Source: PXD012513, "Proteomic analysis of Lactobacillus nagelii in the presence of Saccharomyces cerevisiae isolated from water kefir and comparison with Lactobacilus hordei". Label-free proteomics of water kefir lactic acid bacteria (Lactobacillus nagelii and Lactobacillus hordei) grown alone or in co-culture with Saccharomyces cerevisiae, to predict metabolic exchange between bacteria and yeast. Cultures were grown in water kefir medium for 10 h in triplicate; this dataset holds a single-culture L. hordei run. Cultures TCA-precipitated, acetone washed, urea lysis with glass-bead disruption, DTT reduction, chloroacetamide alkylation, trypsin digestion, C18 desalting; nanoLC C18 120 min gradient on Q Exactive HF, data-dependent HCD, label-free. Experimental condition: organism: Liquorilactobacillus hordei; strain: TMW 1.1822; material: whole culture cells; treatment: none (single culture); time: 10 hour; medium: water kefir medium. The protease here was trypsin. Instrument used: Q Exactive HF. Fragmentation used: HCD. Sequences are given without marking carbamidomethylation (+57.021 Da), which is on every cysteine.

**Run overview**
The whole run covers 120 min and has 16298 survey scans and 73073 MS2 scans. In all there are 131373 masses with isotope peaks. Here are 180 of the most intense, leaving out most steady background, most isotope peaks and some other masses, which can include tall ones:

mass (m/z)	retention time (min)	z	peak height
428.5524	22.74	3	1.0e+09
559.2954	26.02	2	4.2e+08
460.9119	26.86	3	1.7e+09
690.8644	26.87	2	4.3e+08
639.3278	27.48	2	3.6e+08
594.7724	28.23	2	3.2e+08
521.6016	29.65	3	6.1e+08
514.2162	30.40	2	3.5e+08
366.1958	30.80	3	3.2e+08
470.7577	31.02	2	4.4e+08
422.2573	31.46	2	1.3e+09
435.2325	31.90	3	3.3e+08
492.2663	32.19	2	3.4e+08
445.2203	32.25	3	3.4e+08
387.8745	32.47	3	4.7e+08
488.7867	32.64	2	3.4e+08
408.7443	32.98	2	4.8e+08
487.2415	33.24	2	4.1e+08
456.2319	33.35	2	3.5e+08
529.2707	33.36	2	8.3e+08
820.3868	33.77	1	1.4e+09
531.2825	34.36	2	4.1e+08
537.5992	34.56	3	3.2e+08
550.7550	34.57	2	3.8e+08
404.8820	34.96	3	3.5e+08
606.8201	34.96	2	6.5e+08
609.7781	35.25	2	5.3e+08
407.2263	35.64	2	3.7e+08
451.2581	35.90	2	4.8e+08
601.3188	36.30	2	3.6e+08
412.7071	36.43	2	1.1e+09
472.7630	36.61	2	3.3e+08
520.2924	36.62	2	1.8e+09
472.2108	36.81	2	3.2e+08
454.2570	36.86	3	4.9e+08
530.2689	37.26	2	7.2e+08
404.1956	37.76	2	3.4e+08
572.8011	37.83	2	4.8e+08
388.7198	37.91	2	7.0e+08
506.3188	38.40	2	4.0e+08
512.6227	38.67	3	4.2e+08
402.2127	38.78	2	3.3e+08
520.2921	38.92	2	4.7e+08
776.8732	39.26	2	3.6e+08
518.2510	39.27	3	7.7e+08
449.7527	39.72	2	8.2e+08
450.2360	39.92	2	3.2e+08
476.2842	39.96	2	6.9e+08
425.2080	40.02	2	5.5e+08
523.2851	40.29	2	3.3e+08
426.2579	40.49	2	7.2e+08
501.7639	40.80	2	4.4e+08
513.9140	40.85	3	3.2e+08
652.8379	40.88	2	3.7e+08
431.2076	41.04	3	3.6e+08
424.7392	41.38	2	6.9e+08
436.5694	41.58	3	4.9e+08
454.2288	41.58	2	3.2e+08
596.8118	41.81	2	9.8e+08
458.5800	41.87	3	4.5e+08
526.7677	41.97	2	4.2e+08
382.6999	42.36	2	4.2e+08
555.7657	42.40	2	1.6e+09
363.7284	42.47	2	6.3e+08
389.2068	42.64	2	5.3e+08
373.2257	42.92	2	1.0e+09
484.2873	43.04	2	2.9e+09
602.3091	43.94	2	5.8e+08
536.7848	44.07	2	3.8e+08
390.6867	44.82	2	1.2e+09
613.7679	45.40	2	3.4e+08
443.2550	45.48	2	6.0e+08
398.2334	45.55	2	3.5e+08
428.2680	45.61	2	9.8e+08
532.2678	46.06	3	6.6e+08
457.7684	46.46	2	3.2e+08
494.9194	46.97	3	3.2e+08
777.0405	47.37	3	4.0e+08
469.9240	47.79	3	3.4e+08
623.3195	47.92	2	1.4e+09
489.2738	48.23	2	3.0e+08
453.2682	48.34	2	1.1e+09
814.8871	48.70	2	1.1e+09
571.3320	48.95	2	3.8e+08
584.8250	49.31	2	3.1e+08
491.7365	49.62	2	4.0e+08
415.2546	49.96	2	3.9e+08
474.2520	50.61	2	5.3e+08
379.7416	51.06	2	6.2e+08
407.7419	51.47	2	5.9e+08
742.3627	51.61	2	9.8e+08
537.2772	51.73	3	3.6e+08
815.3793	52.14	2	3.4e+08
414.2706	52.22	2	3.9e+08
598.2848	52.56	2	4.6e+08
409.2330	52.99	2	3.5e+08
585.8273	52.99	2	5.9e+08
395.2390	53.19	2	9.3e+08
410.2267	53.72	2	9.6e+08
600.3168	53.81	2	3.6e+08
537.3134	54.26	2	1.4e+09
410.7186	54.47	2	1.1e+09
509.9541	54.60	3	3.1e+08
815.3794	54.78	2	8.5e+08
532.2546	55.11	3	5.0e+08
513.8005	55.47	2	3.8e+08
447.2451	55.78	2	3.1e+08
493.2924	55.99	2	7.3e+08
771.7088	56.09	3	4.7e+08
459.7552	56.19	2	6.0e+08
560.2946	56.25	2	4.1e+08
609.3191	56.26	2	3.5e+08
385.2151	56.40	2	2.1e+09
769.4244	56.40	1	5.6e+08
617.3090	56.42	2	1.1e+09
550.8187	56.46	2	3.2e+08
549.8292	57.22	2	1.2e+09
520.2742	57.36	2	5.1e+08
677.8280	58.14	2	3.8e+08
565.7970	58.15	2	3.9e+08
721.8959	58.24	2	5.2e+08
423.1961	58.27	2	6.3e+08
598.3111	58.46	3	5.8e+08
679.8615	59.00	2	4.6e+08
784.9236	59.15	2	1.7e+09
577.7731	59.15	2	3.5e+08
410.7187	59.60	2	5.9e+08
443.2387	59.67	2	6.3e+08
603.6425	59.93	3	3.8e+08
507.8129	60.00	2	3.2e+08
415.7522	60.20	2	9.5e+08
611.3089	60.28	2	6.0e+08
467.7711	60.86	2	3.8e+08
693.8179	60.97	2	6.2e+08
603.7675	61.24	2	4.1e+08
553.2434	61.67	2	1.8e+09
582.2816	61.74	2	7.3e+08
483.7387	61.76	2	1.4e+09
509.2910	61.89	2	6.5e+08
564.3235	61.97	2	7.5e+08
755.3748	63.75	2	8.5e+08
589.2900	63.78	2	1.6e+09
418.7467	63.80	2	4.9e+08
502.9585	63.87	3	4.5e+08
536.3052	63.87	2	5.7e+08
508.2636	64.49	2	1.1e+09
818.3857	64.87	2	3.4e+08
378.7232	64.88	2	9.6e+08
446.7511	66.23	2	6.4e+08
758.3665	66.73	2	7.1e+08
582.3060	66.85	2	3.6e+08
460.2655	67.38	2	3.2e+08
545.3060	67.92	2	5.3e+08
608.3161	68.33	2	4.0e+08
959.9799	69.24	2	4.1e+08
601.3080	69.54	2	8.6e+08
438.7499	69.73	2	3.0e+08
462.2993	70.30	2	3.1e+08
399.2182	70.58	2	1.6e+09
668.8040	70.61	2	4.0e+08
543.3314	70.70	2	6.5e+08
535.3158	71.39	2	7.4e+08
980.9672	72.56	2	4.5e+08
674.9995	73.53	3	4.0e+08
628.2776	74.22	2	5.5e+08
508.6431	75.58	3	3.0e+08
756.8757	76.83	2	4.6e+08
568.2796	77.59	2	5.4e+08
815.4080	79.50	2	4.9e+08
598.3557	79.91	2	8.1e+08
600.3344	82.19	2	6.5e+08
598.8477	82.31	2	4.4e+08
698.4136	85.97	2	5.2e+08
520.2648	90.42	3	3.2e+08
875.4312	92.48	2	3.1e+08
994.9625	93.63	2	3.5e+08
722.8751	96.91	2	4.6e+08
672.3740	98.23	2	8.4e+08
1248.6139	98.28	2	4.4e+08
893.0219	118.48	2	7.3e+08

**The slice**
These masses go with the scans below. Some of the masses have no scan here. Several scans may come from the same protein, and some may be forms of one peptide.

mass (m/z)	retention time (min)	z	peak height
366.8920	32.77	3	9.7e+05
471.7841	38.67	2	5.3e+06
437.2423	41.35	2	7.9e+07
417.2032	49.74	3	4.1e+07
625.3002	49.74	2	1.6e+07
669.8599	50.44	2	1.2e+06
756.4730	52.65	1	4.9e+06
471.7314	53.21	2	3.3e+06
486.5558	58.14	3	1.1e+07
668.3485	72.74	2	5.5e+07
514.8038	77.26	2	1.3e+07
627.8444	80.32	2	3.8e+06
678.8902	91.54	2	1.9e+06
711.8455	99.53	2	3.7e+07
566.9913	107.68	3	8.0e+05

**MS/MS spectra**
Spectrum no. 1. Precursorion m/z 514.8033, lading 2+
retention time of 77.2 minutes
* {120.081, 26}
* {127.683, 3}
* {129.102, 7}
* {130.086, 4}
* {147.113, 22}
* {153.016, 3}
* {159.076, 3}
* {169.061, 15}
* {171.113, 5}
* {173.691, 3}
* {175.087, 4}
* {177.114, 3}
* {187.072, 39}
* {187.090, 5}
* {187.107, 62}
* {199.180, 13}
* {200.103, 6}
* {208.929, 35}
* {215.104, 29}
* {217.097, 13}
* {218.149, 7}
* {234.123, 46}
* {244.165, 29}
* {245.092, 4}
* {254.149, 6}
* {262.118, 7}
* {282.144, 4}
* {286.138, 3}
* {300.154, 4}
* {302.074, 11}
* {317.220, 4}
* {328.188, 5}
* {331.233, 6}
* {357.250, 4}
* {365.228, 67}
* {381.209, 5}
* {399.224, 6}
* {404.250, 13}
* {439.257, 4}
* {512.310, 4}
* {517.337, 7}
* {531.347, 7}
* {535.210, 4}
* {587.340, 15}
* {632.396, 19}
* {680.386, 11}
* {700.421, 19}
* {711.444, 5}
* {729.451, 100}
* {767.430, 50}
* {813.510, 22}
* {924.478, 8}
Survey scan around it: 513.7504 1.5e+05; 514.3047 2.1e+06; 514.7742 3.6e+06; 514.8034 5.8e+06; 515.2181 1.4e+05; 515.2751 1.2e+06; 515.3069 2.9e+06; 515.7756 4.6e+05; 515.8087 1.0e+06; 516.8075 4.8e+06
Best candidate: EGLPTSLLAK
Conf.: 0.99
Competing matches: none in contention
From: Cytosine permease (BSQ49_05975, A0A3S6QP28, Liquorilactobacillus hordei)
Peak labels: y1 (147.113); y2 (218.149); y3 (331.233); y5 (531.347); y6 (632.396); y7 (729.451); y7++ (365.228); b2 (187.072); b3 (300.154); y1-H2O (129.102); y1-NH3 (130.086); y7-H2O (711.444); b2-H2O (169.061); b3-H2O (282.144); a2 (159.076); internal PTS (286.138); internal LPTS (399.224); internal PTSLL (512.310)

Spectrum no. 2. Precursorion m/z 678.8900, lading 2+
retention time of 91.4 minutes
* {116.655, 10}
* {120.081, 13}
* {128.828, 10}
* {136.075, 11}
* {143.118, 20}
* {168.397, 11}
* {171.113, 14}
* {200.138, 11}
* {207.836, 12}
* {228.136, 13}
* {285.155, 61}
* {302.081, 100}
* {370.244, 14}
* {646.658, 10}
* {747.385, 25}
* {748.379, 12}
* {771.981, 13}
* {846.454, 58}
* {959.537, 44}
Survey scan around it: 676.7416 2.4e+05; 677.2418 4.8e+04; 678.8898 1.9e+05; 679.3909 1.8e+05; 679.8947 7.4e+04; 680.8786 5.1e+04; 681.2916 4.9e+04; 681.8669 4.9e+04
Best candidate: GINLLVSDGLVEK
Conf.: 0.90
Competing matches: none in contention
From: GntR family transcriptional regulator (BSQ49_01330, A0A3Q8C8K2, Liquorilactobacillus hordei)
Peak labels: y7 (747.385); y8 (846.454); y9 (959.537); b2 (171.113); b3 (285.155); a2 (143.118); internal IN-CO (200.138); internal IN (228.136)

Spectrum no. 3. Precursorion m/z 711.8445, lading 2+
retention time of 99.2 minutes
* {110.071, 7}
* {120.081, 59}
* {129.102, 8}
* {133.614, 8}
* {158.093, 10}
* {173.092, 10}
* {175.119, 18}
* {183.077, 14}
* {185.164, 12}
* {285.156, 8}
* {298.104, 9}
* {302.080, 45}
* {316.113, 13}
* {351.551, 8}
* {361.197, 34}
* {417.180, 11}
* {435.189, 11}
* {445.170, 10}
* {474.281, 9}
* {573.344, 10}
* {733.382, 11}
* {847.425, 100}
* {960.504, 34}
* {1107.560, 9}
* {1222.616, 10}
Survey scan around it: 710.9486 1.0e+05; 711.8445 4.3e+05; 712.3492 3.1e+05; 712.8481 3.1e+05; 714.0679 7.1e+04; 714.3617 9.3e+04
Best candidate: EADFINCVIWR
Conf.: 0.99
Competing matches: none in contention
From: Single-stranded DNA-binding protein (BSQ49_00045, A0A3Q8C8A2, Liquorilactobacillus hordei)
Peak labels: y1 (175.119); y2 (361.197); y3 (474.281); y4 (573.344); y5 (733.382); y6 (847.425); y7 (960.504); y8 (1107.560); y9 (1222.616); b3 (316.113); y1-NH3 (158.093); b2-H2O (183.077); b3-H2O (298.104); b4-H2O (445.170); a2 (173.092); imm. F (120.081)

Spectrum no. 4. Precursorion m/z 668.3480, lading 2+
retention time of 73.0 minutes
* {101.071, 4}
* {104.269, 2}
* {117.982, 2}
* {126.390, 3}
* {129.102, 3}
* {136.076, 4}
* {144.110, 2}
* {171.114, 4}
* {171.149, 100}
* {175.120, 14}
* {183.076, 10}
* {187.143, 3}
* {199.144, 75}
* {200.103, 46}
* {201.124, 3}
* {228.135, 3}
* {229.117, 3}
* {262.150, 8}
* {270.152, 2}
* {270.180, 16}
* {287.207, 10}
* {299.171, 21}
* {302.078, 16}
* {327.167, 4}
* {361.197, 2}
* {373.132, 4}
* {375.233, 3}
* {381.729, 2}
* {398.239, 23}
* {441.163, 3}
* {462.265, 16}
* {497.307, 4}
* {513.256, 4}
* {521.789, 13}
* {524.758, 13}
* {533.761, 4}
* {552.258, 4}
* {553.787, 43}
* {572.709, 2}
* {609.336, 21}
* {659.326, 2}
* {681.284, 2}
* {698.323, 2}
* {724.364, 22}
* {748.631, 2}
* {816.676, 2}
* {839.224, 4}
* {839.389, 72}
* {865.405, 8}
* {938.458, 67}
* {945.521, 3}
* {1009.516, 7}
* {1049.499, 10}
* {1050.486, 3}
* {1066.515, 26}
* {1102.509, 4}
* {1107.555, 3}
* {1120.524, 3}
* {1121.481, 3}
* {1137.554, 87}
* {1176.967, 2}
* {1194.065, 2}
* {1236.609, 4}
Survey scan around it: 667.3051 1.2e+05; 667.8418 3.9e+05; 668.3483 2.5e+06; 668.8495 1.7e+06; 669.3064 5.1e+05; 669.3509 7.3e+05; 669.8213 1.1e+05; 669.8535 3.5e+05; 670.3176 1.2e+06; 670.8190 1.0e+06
Best candidate: VVAQVDDFSLSR
Conf.: 0.99
Competing matches: none in contention
From: Cytosine permease (BSQ49_05975, A0A3S6QP28, Liquorilactobacillus hordei)
Peak labels: y1 (175.120); y2 (262.150); y3 (375.233); y4 (462.265); y5 (609.336); y6 (724.364); y7 (839.389); y8 (938.458); y9 (1066.515); y9++ (533.761); y10 (1137.554); y11 (1236.609); b2 (199.144); b3 (270.180); b4 (398.239); b5 (497.307); y9-NH3 (1049.499); y9-H2O++ (524.758); y10-NH3 (1120.524); a2 (171.149); internal VA (171.114); internal AQ (200.103); internal SL (201.124); internal QV (228.135); internal VAQ (299.171); imm. Q (101.071)

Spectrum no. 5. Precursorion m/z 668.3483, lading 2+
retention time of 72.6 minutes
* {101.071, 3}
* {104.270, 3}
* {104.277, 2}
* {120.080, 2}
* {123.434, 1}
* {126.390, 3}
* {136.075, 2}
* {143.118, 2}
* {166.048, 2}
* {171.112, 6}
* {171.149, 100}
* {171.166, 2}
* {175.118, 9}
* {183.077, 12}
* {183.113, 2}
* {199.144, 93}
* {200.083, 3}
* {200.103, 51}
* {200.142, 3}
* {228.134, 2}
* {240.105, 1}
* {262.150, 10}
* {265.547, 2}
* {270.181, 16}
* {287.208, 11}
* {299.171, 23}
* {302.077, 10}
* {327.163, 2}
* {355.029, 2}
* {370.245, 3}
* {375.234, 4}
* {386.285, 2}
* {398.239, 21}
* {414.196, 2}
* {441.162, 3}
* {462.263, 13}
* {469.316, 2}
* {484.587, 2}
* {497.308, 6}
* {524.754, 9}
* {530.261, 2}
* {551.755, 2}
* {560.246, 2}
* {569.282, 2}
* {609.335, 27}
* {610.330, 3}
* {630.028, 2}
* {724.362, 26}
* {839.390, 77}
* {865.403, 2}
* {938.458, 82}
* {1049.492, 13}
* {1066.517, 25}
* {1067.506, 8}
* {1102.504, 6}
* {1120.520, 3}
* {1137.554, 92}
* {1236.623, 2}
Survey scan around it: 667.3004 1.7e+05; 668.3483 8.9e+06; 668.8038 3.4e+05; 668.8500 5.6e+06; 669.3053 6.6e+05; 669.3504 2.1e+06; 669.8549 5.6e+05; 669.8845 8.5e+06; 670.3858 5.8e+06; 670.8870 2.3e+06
Same precursor as scan 4 and at about the same time. The peaks in common include that scan's y4, y5, y6, y7, y8, y9, y10 and y11.
Best candidate: VVAQVDDFSLSR
Conf.: 0.99
Competing matches: none in contention
From: Cytosine permease (BSQ49_05975, A0A3S6QP28, Liquorilactobacillus hordei)
Peak labels: y1 (175.118); y2 (262.150); y3 (375.234); y4 (462.263); y5 (609.335); y6 (724.362); y7 (839.390); y8 (938.458); y9 (1066.517); y10 (1137.554); y10++ (569.282); y11 (1236.623); b2 (199.144); b3 (270.181); b4 (398.239); b5 (497.308); y9-NH3 (1049.492); y9-H2O++ (524.754); y10-NH3 (1120.520); a2 (171.149); a4 (370.245); a5 (469.316); internal VA-CO (143.118); internal VA (171.112); internal AQ (200.103); internal QV (228.134); internal VAQ (299.171); internal AQVD (414.196); imm. Q (101.071); imm. F (120.080)

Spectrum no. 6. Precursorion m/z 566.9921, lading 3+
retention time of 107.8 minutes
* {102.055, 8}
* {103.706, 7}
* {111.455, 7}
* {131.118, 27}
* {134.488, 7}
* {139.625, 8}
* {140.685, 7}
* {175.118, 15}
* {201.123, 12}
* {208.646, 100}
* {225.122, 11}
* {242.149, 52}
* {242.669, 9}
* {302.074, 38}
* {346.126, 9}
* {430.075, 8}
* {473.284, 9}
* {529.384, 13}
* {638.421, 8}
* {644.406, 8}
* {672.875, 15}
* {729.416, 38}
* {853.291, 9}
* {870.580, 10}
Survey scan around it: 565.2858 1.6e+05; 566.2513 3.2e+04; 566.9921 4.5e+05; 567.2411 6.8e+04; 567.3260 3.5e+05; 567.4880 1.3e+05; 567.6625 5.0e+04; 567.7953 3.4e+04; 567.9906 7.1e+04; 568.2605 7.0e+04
Best candidate: LQISEEELLDLIKR
Conf.: 0.90
Competing matches: none in contention
From: GntR family transcriptional regulator (BSQ49_01330, A0A3Q8C8K2, Liquorilactobacillus hordei)
Peak labels: y1 (175.118); y4 (529.384); y5 (644.406); y7 (870.580); y11++ (672.875); y12++ (729.416); b2 (242.149); b2-NH3 (225.122); internal SEE (346.126); imm. E (102.055)

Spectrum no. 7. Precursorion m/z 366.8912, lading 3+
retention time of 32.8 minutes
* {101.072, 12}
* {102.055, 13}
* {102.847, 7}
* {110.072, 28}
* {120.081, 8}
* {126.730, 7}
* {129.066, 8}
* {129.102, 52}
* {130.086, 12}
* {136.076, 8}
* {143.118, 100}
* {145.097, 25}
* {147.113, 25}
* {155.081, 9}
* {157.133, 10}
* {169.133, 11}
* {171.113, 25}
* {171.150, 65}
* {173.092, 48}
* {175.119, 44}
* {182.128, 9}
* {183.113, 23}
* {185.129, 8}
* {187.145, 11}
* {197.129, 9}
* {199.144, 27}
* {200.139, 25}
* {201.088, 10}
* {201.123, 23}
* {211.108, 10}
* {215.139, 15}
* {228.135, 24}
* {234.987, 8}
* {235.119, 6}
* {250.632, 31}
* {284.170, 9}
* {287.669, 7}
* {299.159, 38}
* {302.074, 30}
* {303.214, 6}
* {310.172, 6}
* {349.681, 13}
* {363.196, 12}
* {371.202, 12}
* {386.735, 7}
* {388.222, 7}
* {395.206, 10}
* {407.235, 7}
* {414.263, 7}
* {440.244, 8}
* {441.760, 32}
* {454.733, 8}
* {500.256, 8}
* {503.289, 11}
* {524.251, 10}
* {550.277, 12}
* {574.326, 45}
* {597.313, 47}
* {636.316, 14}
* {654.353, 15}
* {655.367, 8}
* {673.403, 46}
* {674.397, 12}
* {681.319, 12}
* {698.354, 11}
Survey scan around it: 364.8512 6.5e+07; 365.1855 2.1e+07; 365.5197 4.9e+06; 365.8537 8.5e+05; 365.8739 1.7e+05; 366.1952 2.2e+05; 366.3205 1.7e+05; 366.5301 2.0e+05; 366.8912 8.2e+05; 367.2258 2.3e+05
Best candidate: VVQVVAEAKR
Conf.: 0.99
Competing matches: none in contention
From: GntR family transcriptional regulator (BSQ49_01330, A0A3Q8C8K2, Liquorilactobacillus hordei)
Peak labels: y1 (175.119); y2 (303.214); y4 (503.289); y5 (574.326); y5++ (287.669); y6 (673.403); y7++ (386.735); b2 (199.144); y8-H2O++ (441.760); b3-NH3 (310.172); a2 (171.150); imm. Q (101.072); imm. E (102.055)

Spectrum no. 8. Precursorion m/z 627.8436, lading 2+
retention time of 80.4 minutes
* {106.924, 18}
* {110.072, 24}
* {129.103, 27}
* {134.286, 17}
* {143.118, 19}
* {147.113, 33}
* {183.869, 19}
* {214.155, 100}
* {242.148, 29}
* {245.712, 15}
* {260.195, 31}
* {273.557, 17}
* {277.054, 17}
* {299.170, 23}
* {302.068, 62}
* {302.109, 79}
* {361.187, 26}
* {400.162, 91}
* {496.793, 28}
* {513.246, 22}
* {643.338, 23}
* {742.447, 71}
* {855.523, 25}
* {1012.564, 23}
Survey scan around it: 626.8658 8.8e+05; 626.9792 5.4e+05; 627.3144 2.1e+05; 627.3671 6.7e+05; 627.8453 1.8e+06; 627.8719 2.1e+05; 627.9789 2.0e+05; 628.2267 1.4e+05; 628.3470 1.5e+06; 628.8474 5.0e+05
Best candidate: DFHINPATVLK
Conf.: 0.90
Competing matches: none in contention
From: GntR family transcriptional regulator (BSQ49_01330, A0A3Q8C8K2, Liquorilactobacillus hordei)
Peak labels: y1 (147.113); y2 (260.195); y7 (742.447); y8 (855.523); y9++ (496.793); b3 (400.162); b4 (513.246); y1-H2O (129.103); imm. H (110.072)

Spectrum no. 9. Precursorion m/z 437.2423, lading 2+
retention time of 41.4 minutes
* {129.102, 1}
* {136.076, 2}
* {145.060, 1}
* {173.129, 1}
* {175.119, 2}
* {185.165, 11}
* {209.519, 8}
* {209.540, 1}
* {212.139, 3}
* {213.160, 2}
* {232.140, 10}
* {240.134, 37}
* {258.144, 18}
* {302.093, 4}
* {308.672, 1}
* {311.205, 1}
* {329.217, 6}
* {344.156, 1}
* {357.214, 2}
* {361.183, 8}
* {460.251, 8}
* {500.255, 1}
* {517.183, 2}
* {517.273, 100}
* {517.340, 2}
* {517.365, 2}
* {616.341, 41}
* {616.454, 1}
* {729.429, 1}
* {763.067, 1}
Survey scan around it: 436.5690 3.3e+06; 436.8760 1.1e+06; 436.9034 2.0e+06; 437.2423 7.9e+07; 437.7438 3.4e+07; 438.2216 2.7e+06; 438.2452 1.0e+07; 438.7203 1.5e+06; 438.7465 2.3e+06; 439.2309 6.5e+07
Best candidate: GSLVGVEGR
Conf.: 0.99
Competing matches: none in contention
From: Single-stranded DNA-binding protein (BSQ49_00045, A0A3Q8C8A2, Liquorilactobacillus hordei)
Peak labels: y1 (175.119); y2 (232.140); y3 (361.183); y4 (460.251); y5 (517.273); y6 (616.341); y6++ (308.672); y7 (729.429); b2 (145.060); b3 (258.144); b4 (357.214); y3-NH3 (344.156); b3-H2O (240.134); a4 (329.217); internal LV-CO (185.165); internal LV (213.160)

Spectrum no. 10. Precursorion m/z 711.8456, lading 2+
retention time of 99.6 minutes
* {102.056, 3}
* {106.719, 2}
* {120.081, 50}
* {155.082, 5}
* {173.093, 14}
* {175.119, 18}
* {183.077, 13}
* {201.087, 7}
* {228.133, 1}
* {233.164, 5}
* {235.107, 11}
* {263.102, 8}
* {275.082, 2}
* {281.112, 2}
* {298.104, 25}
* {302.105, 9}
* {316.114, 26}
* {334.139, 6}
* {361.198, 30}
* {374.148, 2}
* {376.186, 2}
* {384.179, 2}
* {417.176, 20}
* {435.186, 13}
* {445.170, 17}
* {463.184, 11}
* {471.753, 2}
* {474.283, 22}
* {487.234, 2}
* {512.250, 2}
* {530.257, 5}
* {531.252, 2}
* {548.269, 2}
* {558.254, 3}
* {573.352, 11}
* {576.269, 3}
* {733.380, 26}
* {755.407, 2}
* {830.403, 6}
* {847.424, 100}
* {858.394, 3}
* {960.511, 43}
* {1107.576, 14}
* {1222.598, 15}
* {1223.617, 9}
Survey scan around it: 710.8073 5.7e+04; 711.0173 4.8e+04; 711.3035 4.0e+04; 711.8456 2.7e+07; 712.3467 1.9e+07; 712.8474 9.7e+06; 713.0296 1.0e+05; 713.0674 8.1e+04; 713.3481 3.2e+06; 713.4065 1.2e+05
The same precursor as scan 3 and at about the same time. The peaks in common include scan 3's y2, y3, y4, y5, y6, y7, y8 and y9.
Best candidate: EADFINCVIWR
Conf.: 0.99
Competing matches: none in contention
From: Single-stranded DNA-binding protein (BSQ49_00045, A0A3Q8C8A2, Liquorilactobacillus hordei)
Peak labels: y1 (175.119); y2 (361.198); y3 (474.283); y4 (573.352); y5 (733.380); y6 (847.424); y7 (960.511); y8 (1107.576); y9 (1222.598); b2 (201.087); b3 (316.114); b4 (463.184); b5 (576.269); y6-NH3 (830.403); b2-H2O (183.077); b3-H2O (298.104); b4-H2O (445.170); b5-H2O (558.254); a1 (102.056); a2 (173.093); a4 (435.186); a5 (548.269); internal IN (228.133); internal DF-CO (235.107); internal DF (263.102); internal NC (275.082); internal ADF (334.139); internal NCV (374.148); internal DFI (376.186); internal INCV (487.234); imm. F (120.081)

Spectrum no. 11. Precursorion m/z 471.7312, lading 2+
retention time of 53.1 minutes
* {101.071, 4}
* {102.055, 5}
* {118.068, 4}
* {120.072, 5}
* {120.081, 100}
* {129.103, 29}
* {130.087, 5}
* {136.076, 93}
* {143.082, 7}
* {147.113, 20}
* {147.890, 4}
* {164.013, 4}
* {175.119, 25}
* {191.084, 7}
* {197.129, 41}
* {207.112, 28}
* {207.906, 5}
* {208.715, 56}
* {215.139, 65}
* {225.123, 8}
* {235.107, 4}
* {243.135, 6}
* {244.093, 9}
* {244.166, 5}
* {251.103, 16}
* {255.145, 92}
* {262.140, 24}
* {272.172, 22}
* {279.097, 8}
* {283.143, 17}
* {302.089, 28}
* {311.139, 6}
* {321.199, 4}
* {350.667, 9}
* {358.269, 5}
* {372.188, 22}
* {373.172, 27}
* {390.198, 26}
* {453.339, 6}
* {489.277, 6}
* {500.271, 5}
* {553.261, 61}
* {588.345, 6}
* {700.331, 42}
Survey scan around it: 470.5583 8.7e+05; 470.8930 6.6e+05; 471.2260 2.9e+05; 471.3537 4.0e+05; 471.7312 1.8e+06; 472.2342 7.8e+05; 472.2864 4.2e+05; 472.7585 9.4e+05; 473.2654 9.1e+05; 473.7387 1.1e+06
Best candidate: ELFYQDK
Conf.: 0.99
Competing matches: none in contention
From: GntR family transcriptional regulator (BSQ49_01330, A0A3Q8C8K2, Liquorilactobacillus hordei)
Peak labels: y1 (147.113); y2 (262.140); y5 (700.331); y5++ (350.667); b2 (243.135); b3 (390.198); b4 (553.261); y1-H2O (129.103); y1-NH3 (130.087); y3-NH3 (373.172); b2-H2O (225.123); b3-H2O (372.188); a1 (102.055); a2 (215.139); internal QD (244.093); internal FY-CO (283.143); internal FY (311.139); imm. Q (101.071); imm. F (120.081); imm. Y (136.076)

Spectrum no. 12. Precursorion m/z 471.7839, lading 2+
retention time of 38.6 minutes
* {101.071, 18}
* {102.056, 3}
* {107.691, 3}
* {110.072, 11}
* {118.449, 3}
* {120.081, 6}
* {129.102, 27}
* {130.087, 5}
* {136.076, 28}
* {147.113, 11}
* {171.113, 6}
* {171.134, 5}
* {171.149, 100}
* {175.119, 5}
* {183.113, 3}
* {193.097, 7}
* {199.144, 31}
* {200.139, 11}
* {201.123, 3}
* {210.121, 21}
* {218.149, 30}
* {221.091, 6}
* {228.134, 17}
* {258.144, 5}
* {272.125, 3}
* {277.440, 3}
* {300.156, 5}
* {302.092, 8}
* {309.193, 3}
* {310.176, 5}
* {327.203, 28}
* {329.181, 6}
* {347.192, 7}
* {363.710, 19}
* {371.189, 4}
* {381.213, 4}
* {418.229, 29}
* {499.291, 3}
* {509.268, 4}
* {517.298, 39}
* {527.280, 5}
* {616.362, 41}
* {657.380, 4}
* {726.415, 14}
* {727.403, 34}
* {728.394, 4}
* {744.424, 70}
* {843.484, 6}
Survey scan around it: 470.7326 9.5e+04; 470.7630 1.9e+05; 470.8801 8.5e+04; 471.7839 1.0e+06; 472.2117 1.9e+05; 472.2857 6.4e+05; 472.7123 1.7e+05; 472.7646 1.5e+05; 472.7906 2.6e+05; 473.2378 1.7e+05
Compared with scan 7, this peptide measures about 156.10 Da lighter. Recurring here: scan 7's b2. Moved by the same mass: that scan's y2 to 147.113 (y1 here), y4 to 347.192 (y3 here), y5 to 418.229 (y4 here), y6 to 517.298 (y5 here).
Best candidate: VVQVVAEAK
Conf.: 0.99
Competing matches: none in contention
From: GntR family transcriptional regulator (BSQ49_01330, A0A3Q8C8K2, Liquorilactobacillus hordei)
Peak labels: y1 (147.113); y2 (218.149); y3 (347.192); y4 (418.229); y5 (517.298); y6 (616.362); y7 (744.424); b2 (199.144); b3 (327.203); y1-H2O (129.102); y1-NH3 (130.087); y2-H2O (200.139); y2-NH3 (201.123); y3-H2O (329.181); y5-H2O (499.291); y7-H2O (726.415); y7-NH3 (727.403); y7-H2O++ (363.710); b3-H2O (309.193); b3-NH3 (310.176); a2 (171.149); internal VA (171.113); internal VQ (228.134); internal AEA (272.125); internal VAE (300.156); internal VAEA (371.189); imm. Q (101.071); imm. E (102.056)

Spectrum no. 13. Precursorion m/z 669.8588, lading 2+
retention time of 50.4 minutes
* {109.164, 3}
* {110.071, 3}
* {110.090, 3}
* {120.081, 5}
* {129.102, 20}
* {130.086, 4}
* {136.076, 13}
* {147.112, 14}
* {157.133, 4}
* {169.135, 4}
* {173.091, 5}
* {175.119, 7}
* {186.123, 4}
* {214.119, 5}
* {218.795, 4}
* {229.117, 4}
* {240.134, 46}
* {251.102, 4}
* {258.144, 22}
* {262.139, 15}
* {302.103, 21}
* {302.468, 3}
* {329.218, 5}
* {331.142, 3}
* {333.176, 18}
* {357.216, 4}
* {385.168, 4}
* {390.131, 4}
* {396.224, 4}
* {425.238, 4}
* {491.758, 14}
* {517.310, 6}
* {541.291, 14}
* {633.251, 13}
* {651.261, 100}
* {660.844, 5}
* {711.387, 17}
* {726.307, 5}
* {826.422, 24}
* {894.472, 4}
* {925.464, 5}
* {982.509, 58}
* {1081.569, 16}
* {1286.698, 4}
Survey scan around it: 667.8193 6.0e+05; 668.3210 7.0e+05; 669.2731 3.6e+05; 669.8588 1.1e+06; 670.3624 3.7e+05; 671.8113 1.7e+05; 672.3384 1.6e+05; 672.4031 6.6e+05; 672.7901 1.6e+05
Best candidate: GSLVGVDGHLQTR
Conf.: 0.99
Competing matches: none in contention
From: a variant or close relative of Single-stranded DNA-binding protein (BSQ49_00045, A0A3Q8C8A2, Liquorilactobacillus hordei)
Peak labels: y1 (175.119); y4 (517.310); y6 (711.387); y7 (826.422); y9 (982.509); y9++ (491.758); y10 (1081.569); y10++ (541.291); b3 (258.144); b4 (357.216); b3-H2O (240.134); b5-H2O (396.224); a4 (329.218); parent-H2O++ (660.844); imm. H (110.071)

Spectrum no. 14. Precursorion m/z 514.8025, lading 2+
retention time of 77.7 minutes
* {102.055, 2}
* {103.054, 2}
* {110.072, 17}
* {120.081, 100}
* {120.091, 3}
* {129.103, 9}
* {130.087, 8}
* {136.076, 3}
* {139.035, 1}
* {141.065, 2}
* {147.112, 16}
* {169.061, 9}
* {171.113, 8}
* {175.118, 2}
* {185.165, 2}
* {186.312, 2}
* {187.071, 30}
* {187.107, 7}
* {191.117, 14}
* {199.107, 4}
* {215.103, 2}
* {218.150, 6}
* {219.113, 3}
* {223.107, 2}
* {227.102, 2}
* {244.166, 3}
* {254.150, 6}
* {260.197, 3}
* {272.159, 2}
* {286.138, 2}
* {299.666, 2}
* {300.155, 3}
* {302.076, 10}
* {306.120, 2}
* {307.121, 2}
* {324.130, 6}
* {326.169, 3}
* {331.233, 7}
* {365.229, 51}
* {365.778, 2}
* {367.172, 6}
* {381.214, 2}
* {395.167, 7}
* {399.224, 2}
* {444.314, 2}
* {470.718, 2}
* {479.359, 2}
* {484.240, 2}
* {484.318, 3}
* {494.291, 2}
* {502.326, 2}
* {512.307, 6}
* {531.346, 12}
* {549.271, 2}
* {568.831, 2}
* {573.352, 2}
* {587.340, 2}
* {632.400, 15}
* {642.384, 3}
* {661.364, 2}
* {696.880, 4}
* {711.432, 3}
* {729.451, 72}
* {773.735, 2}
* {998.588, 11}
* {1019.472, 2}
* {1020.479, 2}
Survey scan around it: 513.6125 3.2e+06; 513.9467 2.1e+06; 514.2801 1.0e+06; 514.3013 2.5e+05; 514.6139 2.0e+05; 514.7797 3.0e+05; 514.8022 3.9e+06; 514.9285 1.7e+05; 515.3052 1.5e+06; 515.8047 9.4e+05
Same precursor as scan 1. The peaks in common include that scan's b3, y1, y2, y3, y5, y6, y7 and y7++.
Best candidate: EGLPTSLLAK
Conf.: 0.99
Competing matches: none in contention
From: Cytosine permease (BSQ49_05975, A0A3S6QP28, Liquorilactobacillus hordei)
Peak labels: y1 (147.112); y2 (218.150); y3 (331.233); y4 (444.314); y5 (531.346); y6 (632.400); y7 (729.451); y7++ (365.229); b2 (187.071); b3 (300.155); y1-H2O (129.103); y1-NH3 (130.087); y7-H2O (711.432); b2-H2O (169.061); a1 (102.055); a3 (272.159); internal GL (171.113); internal PT (199.107); internal PTS (286.138); internal LPTS (399.224); internal PTSLL (512.307)

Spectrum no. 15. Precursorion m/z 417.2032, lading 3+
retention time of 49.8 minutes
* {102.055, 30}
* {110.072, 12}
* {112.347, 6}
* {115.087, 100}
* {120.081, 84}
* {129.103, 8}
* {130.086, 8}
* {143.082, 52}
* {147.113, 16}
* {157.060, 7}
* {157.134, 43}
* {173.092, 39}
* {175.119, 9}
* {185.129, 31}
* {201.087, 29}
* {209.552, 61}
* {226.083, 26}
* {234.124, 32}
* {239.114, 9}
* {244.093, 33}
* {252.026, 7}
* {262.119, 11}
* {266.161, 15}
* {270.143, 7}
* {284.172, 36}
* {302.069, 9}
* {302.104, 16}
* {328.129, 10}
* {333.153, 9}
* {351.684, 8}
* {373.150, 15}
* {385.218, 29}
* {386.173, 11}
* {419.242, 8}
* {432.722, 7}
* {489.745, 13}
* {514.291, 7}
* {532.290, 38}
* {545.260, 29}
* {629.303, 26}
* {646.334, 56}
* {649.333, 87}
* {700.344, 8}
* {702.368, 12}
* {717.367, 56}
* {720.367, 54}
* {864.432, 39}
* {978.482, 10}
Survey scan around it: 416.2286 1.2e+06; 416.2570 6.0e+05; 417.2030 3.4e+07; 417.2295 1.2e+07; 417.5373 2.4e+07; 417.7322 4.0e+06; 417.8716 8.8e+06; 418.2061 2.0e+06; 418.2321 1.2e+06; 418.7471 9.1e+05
Best candidate: AAENFANFTHK
Conf.: 0.99
Competing matches: none in contention
From: Single-stranded DNA-binding protein (BSQ49_00045, A0A3Q8C8A2, Liquorilactobacillus hordei)
Peak labels: y1 (147.113); y2 (284.172); y3 (385.218); y4 (532.290); y5 (646.334); y6 (717.367); y7 (864.432); y7++ (432.722); y8 (978.482); y8++ (489.745); b2 (143.082); b4 (386.173); y1-H2O (129.103); y1-NH3 (130.086); y2-H2O (266.161); y5-NH3 (629.303); y6-NH3 (700.344); y9-H2O++ (545.260); a2 (115.087); internal AE-CO (173.092); internal AE (201.087); internal EN-H2O (226.083); internal NF-CO (234.124); internal TH (239.114); internal EN (244.093); internal NF (262.119); internal NFA (333.153); imm. E (102.055); imm. H (110.072); imm. F (120.081)

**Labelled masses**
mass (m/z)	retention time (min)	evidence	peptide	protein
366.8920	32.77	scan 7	VVQVVAEAKR	GntR family transcriptional regulator (A0A3Q8C8K2)
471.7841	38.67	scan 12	VVQVVAEAK	GntR family transcriptional regulator (A0A3Q8C8K2)
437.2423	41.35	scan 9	GSLVGVEGR	Single-stranded DNA-binding protein (A0A3Q8C8A2)
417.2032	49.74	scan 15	AAENFANFTHK	Single-stranded DNA-binding protein (A0A3Q8C8A2)
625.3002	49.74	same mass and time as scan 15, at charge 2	AAENFANFTHK	Single-stranded DNA-binding protein (A0A3Q8C8A2)
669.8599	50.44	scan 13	GSLVGVDGHLQTR	a variant or close relative of Single-stranded DNA-binding protein (A0A3Q8C8A2)
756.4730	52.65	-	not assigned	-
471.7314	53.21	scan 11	ELFYQDK	GntR family transcriptional regulator (A0A3Q8C8K2)
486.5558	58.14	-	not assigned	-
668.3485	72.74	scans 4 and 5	VVAQVDDFSLSR	Cytosine permease (A0A3S6QP28)
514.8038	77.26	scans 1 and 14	EGLPTSLLAK	Cytosine permease (A0A3S6QP28)
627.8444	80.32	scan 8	DFHINPATVLK	GntR family transcriptional regulator (A0A3Q8C8K2)
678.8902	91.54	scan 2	GINLLVSDGLVEK	GntR family transcriptional regulator (A0A3Q8C8K2)
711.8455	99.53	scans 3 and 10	EADFINCVIWR	Single-stranded DNA-binding protein (A0A3Q8C8A2)
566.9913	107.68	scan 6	LQISEEELLDLIKR	GntR family transcriptional regulator (A0A3Q8C8K2)

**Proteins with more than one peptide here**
- Scans 1, 4, 5 and 14: 2 peptides of Cytosine permease (BSQ49_05975, A0A3S6QP28, Liquorilactobacillus hordei). These scans cover residues 8-19 and 85-94 of its 431 residues.
- Scans 2, 6, 7, 8, 11 and 12: 6 peptides of GntR family transcriptional regulator (BSQ49_01330, A0A3Q8C8K2, Liquorilactobacillus hordei). These scans cover residues 43-66 and 88-118 of its 120 residues.
- Scans 3, 9, 10, 13 and 15: 4 peptides of Single-stranded DNA-binding protein (BSQ49_00045, A0A3Q8C8A2, Liquorilactobacillus hordei) or of its close relatives.